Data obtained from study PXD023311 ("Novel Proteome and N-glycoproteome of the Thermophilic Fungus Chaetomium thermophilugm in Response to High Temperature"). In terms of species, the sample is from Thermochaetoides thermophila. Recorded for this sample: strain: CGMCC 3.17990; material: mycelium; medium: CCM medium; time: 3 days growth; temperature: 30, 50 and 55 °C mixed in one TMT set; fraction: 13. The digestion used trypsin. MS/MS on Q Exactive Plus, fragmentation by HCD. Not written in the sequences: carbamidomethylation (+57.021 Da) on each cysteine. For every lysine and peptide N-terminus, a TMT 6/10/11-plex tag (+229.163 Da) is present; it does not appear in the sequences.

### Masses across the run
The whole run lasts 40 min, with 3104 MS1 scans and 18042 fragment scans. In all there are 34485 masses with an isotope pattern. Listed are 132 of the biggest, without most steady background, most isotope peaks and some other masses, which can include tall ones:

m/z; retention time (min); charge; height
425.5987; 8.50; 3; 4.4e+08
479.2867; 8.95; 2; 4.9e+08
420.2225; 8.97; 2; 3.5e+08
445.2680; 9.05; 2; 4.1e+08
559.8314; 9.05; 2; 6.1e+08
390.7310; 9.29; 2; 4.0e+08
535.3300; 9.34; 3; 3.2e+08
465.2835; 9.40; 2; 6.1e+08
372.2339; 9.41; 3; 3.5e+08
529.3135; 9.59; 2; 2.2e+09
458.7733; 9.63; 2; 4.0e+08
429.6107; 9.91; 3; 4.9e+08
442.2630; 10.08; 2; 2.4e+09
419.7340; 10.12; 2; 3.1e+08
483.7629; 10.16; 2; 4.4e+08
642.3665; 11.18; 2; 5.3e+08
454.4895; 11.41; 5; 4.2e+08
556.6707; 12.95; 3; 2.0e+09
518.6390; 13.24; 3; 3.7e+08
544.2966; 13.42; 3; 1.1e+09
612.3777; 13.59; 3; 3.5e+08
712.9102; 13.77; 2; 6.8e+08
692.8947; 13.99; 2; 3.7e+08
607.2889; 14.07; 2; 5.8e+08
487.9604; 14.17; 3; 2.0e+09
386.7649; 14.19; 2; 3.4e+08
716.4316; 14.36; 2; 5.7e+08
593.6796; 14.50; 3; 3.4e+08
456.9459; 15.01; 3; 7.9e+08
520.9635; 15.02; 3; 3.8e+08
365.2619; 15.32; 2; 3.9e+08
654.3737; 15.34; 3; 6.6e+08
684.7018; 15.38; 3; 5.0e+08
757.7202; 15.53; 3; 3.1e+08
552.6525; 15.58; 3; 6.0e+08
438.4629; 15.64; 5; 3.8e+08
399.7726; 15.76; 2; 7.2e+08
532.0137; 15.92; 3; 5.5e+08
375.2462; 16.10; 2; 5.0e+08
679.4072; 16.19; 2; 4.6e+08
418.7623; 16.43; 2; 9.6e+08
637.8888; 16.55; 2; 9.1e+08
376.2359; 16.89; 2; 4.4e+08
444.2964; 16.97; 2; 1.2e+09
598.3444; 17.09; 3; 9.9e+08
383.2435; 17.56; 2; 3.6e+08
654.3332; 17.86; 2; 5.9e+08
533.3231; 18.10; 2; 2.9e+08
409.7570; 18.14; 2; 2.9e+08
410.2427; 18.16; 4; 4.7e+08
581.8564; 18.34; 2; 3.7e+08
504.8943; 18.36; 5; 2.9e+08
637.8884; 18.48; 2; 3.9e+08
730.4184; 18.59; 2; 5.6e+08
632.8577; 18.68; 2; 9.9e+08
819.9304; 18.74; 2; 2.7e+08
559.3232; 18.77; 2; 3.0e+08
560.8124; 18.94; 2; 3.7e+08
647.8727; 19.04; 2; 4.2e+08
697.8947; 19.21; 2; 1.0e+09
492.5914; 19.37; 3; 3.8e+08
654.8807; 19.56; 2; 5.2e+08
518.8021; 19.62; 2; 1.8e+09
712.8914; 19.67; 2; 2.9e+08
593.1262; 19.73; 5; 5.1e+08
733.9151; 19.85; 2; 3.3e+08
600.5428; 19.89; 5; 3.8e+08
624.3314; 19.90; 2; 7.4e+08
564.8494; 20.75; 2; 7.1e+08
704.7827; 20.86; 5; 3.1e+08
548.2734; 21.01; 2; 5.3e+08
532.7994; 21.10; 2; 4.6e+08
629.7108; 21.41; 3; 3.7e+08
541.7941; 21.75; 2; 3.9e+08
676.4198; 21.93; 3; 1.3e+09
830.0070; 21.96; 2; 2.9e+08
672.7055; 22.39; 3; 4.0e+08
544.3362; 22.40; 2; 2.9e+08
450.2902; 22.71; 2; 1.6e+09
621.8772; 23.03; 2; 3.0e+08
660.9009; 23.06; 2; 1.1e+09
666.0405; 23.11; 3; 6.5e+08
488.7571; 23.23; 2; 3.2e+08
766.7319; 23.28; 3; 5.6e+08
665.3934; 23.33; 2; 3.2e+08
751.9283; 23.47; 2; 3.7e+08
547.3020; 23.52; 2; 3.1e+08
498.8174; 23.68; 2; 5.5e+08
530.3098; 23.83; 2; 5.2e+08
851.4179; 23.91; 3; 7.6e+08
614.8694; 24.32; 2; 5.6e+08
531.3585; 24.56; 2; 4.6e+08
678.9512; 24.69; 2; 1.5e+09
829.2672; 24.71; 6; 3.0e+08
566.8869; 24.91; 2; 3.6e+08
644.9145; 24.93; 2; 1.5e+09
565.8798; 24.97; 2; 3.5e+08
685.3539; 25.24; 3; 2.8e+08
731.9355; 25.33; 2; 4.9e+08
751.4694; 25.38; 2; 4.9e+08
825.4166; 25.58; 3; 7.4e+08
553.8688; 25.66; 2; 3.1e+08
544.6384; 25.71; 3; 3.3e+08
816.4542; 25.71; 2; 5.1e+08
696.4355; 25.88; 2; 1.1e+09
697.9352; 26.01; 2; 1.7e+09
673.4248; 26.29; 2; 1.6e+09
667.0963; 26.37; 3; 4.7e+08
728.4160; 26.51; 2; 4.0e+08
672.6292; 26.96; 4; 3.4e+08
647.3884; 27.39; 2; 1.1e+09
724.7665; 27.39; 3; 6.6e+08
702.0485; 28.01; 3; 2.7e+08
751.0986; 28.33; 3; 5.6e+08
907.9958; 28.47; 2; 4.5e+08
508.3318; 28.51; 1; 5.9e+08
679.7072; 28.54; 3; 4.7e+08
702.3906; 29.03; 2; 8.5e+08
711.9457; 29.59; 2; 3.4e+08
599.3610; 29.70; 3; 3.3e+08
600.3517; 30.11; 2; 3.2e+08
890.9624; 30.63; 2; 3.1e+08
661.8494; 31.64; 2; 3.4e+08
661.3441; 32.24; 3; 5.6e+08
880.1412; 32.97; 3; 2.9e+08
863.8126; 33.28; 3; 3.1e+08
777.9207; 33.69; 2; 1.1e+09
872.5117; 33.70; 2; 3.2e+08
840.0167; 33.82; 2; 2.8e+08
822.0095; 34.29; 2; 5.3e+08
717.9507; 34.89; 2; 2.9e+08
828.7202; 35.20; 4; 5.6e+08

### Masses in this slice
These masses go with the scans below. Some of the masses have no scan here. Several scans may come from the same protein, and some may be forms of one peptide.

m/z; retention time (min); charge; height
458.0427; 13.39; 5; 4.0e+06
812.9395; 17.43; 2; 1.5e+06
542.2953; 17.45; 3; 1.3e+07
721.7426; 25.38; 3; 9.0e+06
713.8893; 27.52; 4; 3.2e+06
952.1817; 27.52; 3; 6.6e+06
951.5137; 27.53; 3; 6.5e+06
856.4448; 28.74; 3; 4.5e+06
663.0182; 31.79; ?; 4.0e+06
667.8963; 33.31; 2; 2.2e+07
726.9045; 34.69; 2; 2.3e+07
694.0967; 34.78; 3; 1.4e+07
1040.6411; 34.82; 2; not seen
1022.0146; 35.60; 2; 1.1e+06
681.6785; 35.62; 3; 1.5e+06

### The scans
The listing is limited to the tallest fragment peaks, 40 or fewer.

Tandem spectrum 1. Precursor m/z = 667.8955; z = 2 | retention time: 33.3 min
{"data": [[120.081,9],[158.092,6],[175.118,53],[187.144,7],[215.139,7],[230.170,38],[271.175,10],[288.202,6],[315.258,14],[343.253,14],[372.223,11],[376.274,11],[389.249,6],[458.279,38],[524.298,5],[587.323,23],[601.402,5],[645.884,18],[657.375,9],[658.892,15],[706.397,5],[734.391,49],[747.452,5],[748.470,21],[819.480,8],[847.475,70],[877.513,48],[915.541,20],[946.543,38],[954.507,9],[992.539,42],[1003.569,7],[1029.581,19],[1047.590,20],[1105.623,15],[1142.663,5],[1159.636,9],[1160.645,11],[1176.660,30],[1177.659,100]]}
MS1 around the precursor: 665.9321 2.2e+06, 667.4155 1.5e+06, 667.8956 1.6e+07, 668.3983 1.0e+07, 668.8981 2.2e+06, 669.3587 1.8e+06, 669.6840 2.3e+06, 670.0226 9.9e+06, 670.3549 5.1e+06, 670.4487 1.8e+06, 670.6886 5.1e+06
Peak identities:
y1 +R 175.118
y2 +L 288.202
y3 +T 389.249
y5 +LV 601.402
y6 +F 748.470
y7 +E 877.513
y8 +D 992.539
b1 +I 343.253
b2 +D 458.279
b3 +E 587.323
b4 +F 734.391
b5 +L 847.475
b6 +V 946.543
b7 +T 1047.590
y1-NH3 158.092
y2-NH3 271.175
y3-NH3 372.223
b7-H2O 1029.581
b8-H2O 1142.663
a1 315.258
a4 706.397
a5 819.480
prec-H2O²⁺ 658.892
internal TL-CO 187.144
internal TL 215.139
imm F 120.081
cleaved tag 230.170
Call: IDEFLVTLR (confidence 0.99)

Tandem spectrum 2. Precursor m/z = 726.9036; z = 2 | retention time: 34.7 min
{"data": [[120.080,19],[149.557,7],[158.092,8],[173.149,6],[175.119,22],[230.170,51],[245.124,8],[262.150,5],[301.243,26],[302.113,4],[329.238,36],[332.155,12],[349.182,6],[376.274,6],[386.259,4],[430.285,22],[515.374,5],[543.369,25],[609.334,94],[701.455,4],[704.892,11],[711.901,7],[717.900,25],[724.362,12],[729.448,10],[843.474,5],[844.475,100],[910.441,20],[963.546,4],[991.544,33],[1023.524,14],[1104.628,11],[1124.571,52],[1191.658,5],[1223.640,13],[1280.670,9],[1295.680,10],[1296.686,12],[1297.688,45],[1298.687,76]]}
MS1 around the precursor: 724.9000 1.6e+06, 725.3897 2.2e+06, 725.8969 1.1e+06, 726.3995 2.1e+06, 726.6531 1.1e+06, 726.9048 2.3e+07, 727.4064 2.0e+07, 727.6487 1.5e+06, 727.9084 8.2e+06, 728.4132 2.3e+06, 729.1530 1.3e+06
Peak identities:
y1 +R 175.119
y2 +S 262.150
y3 +S 349.182
y5 +FI 609.334
y6 +D 724.362
y7 +W 910.441
y8 +L 1023.524
y9 +T 1124.571
b1 +V 329.238
b2 +T 430.285
b3 +L 543.369
b4 +W 729.448
b5 +D 844.475
b6 +F 991.544
b7 +I 1104.628
b8 +S 1191.658
y1-NH3 158.092
y2-NH3 245.124
y3-NH3 332.155
a1 301.243
a3 515.374
a4 701.455
a6 963.546
prec-H2O²⁺ 717.900
internal WD 302.113
imm F 120.080
cleaved tag 230.170
Call: VTLWDFISSR (confidence 0.99)

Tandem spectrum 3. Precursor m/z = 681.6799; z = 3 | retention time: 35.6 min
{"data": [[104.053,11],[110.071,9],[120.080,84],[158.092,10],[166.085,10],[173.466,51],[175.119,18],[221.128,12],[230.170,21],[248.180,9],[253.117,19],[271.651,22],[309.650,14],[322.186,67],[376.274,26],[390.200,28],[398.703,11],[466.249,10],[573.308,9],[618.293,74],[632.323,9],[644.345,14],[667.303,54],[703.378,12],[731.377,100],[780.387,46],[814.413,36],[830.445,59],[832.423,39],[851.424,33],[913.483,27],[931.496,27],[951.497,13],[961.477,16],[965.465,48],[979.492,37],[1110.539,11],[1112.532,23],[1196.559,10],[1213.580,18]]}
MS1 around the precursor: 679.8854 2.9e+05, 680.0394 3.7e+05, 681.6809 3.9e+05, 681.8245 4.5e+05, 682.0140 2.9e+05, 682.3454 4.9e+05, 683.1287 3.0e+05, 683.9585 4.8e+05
Peak identities:
y1 +R 175.119
y2 +F 322.186
y5 +TED 667.303
y6 +L 780.387
y7 +A 851.424
y8 +N 965.465
y9 +F 1112.532
y10 +T 1213.580
b1 +C 390.200
b3 +PM 618.293
b4 +I 731.377
b5 +V 830.445
b6 +T 931.496
y1-NH3 158.092
y10-NH3 1196.559
b6-H2O 913.483
a4 703.378
imm M 104.053
imm F 120.080
cleaved tag 230.170
Call: CPMIVTFNALTEDFR (confidence 0.99)

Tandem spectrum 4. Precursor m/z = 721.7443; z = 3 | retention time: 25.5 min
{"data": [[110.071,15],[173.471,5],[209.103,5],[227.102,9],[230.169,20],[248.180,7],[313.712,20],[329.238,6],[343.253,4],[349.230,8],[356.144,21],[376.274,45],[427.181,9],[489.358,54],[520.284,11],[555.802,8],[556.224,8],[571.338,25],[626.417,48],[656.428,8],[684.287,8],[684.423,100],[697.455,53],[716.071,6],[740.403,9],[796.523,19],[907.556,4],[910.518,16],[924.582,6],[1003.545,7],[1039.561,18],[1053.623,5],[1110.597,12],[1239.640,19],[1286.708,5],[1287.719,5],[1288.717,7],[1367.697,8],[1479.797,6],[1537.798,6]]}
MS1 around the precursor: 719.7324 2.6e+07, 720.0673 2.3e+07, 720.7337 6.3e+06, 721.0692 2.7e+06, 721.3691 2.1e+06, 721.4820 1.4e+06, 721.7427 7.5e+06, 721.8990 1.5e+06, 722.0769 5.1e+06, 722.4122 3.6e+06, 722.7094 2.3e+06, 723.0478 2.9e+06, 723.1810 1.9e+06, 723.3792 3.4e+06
Peak identities:
y1 +K 376.274
y2 +L 489.358
y3 +H 626.417
y3²⁺ 313.712
y4 +A 697.455
y4²⁺ 349.230
y5 +V 796.523
y6 +Q 924.582
y7 +E 1053.623
y11 1479.797
y11²⁺ 740.403
b1 +V 329.238
b3 +NQ 571.338
b4 +L 684.423
b6 +PE 910.518
b7 +E 1039.561
b8 +A 1110.597
b9 +E 1239.640
b10 +Q 1367.697
b12 +VA 1537.798
y6-NH3 907.556
a4 656.428
prec-NH3³⁺ 716.071
internal AH 209.103
internal PE 227.102
internal PEE 356.144
internal PEEA 427.181
internal PEEAE 556.224
internal PEEAEQ 684.287
imm H 110.071
cleaved tag 230.169
Call: VNQLPEEAEQVAHLK (confidence 0.99)

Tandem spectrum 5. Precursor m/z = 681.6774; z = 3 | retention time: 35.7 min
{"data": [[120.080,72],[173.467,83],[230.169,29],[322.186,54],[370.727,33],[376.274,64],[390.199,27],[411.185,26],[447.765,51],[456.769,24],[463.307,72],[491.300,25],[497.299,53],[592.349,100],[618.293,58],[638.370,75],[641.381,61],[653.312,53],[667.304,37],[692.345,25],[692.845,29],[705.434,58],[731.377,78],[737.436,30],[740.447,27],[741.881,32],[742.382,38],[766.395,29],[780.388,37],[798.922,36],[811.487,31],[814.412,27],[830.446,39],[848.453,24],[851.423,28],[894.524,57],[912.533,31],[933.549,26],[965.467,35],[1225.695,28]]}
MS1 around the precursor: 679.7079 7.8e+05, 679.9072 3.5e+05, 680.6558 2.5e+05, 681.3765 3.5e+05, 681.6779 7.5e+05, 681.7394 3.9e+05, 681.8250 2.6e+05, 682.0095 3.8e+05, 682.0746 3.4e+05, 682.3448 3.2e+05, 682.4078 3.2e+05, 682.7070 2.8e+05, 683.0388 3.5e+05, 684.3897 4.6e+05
The same precursor as scan 3 and at about the same time. Shared peaks include scan 3's b3, b4, b5, y2, y5, y6, y7 and y8.
Peak identities:
y2 +FR 322.186
y5 +TED 667.304
y6 +L 780.388
y7 +A 851.423
y8 +N 965.467
b1 +C 390.199
b3 +PM 618.293
b4 +I 731.377
b5 +V 830.446
imm F 120.080
cleaved tag 230.169
Call: CPMIVTFNALTEDFR (confidence 0.99)
Likely co-fragmented peptide: IPSNVATVVDLLESK, 3+, precursor 681.74. Ions: y1 376.274, y2 463.307, y3 592.349, b4 641.381, y4 705.434, b5 740.447, b6 811.487, b7 912.533, y6 933.549, b10 1225.695

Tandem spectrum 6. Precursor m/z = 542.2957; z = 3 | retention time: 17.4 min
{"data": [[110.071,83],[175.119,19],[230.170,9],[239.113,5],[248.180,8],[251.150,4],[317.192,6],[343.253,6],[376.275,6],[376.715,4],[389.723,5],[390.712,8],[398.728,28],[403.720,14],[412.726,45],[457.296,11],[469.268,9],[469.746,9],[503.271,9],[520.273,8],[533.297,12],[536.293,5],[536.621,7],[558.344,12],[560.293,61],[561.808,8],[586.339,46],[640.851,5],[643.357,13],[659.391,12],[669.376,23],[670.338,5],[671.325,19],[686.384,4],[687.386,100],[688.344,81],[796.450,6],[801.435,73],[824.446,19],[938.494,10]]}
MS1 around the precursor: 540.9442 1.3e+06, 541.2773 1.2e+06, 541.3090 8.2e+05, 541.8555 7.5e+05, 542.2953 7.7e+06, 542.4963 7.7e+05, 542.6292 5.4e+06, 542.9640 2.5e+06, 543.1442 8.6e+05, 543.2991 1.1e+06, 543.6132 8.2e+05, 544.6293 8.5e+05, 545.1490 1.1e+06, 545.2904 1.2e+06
Peak identities:
y1 +R 175.119
y3 +AA 317.192
y4 +W 503.271
y5 +G 560.293
y6 +Q 688.344
y7 +L 801.435
y8 +H 938.494
y8²⁺ 469.746
y9²⁺ +T 520.273
b1 +I 343.253
b2 +N 457.296
b3 +E 586.339
b4 +T 687.386
b5 +H 824.446
b5²⁺ 412.726
b6²⁺ +L 469.268
b7²⁺ +Q 533.297
b8²⁺ +G 561.808
y6-NH3 671.325
b4-H2O 669.376
b5-H2O²⁺ 403.720
a3 558.344
a4 659.391
a5 796.450
prec-H2O³⁺ 536.293
prec-NH3³⁺ 536.621
internal TH 239.113
internal HL 251.150
imm H 110.071
cleaved tag 230.170
Call: INETHLQGWAAR (confidence 0.99)

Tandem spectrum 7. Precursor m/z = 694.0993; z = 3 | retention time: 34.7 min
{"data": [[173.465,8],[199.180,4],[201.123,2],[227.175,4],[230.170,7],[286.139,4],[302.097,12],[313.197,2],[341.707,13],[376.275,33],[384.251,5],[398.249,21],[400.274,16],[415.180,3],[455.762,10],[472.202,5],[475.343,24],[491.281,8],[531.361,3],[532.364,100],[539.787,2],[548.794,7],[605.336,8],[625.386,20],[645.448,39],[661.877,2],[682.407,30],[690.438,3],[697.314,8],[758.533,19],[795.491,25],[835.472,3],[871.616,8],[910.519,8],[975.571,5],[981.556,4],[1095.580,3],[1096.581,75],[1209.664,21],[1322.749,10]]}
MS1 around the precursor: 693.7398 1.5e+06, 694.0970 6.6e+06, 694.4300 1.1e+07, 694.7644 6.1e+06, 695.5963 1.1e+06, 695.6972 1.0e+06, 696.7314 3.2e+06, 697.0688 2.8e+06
Peak identities:
y1 +K 376.275
y2 +V 475.343
y3 +G 532.364
y4 +L 645.448
y5 +L 758.533
y6 +L 871.616
b2 +GL 400.274
b4 +PQ 625.386
b5 +G 682.407
b6 +I 795.491
b7 +D 910.519
b8 +A 981.556
b9 +D 1096.581
b10 +I 1209.664
b11 +L 1322.749
internal IL-CO 199.180
internal IL 227.175
internal GID 286.139
internal DAD 302.097
internal IDAD 415.180
cleaved tag 230.170
Call: GLPQGIDADILLLGVK (confidence 0.99)

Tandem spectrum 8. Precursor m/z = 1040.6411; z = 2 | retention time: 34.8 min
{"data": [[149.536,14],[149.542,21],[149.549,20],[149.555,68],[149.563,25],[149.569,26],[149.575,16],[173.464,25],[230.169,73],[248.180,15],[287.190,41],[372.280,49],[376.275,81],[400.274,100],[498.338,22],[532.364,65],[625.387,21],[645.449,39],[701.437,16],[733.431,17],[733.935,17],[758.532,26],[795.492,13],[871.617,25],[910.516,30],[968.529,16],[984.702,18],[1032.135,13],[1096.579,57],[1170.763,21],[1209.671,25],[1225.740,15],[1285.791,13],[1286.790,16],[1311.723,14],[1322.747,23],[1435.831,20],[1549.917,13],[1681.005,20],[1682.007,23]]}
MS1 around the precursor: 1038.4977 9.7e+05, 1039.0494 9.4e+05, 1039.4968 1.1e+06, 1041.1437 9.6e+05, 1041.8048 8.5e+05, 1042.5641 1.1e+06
Same neutral mass as scan 7, at another charge and at about the same time. Shared peaks include scan 7's b9, b10, b11, y1, y3, y4, y5 and y6.
Peak identities:
y1 +K 376.275
y3 +GV 532.364
y4 +L 645.449
y5 +L 758.532
y6 +L 871.617
y7 +I 984.702
y9 +AD 1170.763
y10 +D 1285.791
y14 1681.005
b1 +G 287.190
b2 +L 400.274
b4 +PQ 625.387
b6 +GI 795.492
b7 +D 910.516
b9 +AD 1096.579
b10 +I 1209.671
b11 +L 1322.747
b12 +L 1435.831
a2 372.280
prec-NH3²⁺ 1032.135
cleaved tag 230.169
y10 M+1 1286.790
y14 M+1 1682.007
Call: GLPQGIDADILLLGVK (confidence 0.99)

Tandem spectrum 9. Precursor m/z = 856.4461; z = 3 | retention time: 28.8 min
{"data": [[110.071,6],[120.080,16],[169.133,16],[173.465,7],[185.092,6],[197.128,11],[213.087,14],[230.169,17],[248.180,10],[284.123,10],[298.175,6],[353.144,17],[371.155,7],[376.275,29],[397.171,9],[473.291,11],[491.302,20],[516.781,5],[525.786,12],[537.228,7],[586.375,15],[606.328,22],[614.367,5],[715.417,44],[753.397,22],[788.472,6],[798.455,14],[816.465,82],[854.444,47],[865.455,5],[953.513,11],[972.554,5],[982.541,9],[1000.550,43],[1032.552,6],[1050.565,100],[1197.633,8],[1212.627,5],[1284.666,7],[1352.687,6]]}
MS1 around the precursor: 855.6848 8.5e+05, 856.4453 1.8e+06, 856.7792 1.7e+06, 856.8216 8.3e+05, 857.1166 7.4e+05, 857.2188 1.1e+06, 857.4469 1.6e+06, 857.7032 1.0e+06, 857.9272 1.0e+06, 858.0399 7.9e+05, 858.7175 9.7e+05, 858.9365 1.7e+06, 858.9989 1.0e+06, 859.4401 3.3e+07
Peak identities:
y1 +K 376.275
y2 +D 491.302
y3 +D 606.328
y4 +F 753.397
y5 +T 854.444
y6 +V 953.513
y7 +P 1050.565
y7²⁺ 525.786
y8 +F 1197.633
y9 +S 1284.666
b3 +ATA 473.291
b4 +L 586.375
b5 +E 715.417
b6 +T 816.465
b8 +PS 1000.550
b10 +PD 1212.627
y7-H2O 1032.552
y7-H2O²⁺ 516.781
b6-H2O 798.455
b8-H2O 982.541
b12-H2O 1352.687
a6 788.472
a8 972.554
internal PV-CO 169.133
internal PS 185.092
internal PV 197.128
internal PD 213.087
internal PDA 284.123
internal PVT 298.175
internal SPDA 371.155
internal PSPD 397.171
imm F 120.080
cleaved tag 230.169
Call: ATALETPSPDASFPVTFDDK (confidence 0.99)

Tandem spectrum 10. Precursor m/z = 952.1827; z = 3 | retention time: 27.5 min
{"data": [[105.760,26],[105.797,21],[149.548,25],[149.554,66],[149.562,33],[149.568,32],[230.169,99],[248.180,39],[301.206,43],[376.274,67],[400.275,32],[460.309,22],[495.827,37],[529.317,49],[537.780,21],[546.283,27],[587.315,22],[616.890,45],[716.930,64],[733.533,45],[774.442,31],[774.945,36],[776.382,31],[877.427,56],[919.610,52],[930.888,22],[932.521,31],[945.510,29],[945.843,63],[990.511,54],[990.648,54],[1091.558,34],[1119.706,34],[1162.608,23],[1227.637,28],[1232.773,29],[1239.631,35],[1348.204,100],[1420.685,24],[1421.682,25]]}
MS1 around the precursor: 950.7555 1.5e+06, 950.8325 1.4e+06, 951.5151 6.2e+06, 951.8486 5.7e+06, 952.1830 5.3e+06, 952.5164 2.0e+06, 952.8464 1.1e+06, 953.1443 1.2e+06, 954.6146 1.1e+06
Peak identities:
y1 +K 376.274
y2 +K 733.533
y3 +W 919.610
y3²⁺ 460.309
y4 +A 990.648
y4²⁺ 495.827
y6 +LE 1232.773
y6²⁺ 616.890
y8²⁺ +AE 716.930
y9²⁺ +D 774.442
y16²⁺ 1162.608
b1 +A 301.206
b2 +V 400.275
b3 +E 529.317
b5 +SC 776.382
b6 +T 877.427
b7 +L 990.511
b8 +T 1091.558
b11 +VDD 1420.685
prec-H2O³⁺ 945.510
prec-NH3³⁺ 945.843
cleaved tag 230.169
y9²⁺ M+1 774.945
b11 M+1 1421.682
Call: AVESCTLTVDDAELEAWKK at M+2 (confidence 0.99)

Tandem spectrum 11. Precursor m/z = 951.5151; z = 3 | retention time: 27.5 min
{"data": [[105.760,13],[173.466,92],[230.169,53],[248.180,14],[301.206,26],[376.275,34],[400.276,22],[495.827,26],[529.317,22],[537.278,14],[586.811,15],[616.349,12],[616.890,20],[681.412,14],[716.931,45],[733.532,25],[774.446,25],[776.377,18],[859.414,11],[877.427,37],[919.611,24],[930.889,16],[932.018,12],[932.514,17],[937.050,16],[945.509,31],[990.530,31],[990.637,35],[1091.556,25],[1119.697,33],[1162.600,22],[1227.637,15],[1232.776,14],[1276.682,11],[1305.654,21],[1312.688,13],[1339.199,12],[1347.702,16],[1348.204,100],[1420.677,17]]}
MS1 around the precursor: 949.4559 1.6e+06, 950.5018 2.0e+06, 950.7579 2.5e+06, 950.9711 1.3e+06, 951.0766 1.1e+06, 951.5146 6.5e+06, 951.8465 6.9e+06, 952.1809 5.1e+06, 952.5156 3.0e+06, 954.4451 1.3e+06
Peak identities:
y1 +K 376.275
y2 +K 733.532
y3 +W 919.611
y4 +A 990.637
y4²⁺ 495.827
y5 +E 1119.697
y6 +L 1232.776
y6²⁺ 616.890
y7²⁺ +E 681.412
y8²⁺ +A 716.931
y9²⁺ +D 774.446
y12²⁺ +TVD 932.018
y16²⁺ 1162.600
y18²⁺ +VE 1276.682
b1 +A 301.206
b2 +V 400.276
b3 +E 529.317
b4 +S 616.349
b5 +C 776.377
b6 +T 877.427
b8 +LT 1091.556
b10 +VD 1305.654
b11 +D 1420.677
b6-H2O 859.414
prec-H2O³⁺ 945.509
cleaved tag 230.169
y12²⁺ M+1 932.514
Call: AVESCTLTVDDAELEAWKK (confidence 0.99)

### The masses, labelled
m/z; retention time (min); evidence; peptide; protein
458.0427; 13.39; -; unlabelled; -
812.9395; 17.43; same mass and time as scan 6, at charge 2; INETHLQGWAAR; MYND-type domain-containing protein (G0S2W8)
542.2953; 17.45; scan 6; INETHLQGWAAR; MYND-type domain-containing protein (G0S2W8)
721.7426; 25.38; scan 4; VNQLPEEAEQVAHLK; MYND-type domain-containing protein (G0S2W8)
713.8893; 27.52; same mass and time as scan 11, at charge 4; AVESCTLTVDDAELEAWKK; MYND-type domain-containing protein (G0S2W8)
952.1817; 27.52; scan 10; AVESCTLTVDDAELEAWKK at M+2; MYND-type domain-containing protein (G0S2W8)
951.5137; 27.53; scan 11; AVESCTLTVDDAELEAWKK; MYND-type domain-containing protein (G0S2W8)
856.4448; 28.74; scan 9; ATALETPSPDASFPVTFDDK; MYND-type domain-containing protein (G0S2W8)
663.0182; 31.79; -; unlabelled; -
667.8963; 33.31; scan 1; IDEFLVTLR; MYND-type domain-containing protein (G0S2W8)
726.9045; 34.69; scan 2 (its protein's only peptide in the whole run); VTLWDFISSR; ATPase-like protein (G0SHA0) (rests on one peptide)
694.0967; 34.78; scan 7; GLPQGIDADILLLGVK; MYND-type domain-containing protein (G0S2W8)
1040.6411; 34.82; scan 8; GLPQGIDADILLLGVK; MYND-type domain-containing protein (G0S2W8)
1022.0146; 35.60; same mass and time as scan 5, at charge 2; CPMIVTFNALTEDFR; MYND-type domain-containing protein (G0S2W8)
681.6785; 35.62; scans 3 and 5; CPMIVTFNALTEDFR; MYND-type domain-containing protein (G0S2W8)

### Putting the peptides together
- Scans 1, 3, 4, 5, 6, 7, 8, 9, 10 and 11: 7 peptides of MYND-type domain-containing protein (CTHT_0018760, G0S2W8, Chaetomium thermophilum). These scans cover residues 30-45, 523-537, 707-721, 774-805 and 1051-1078 of its 1298 residues.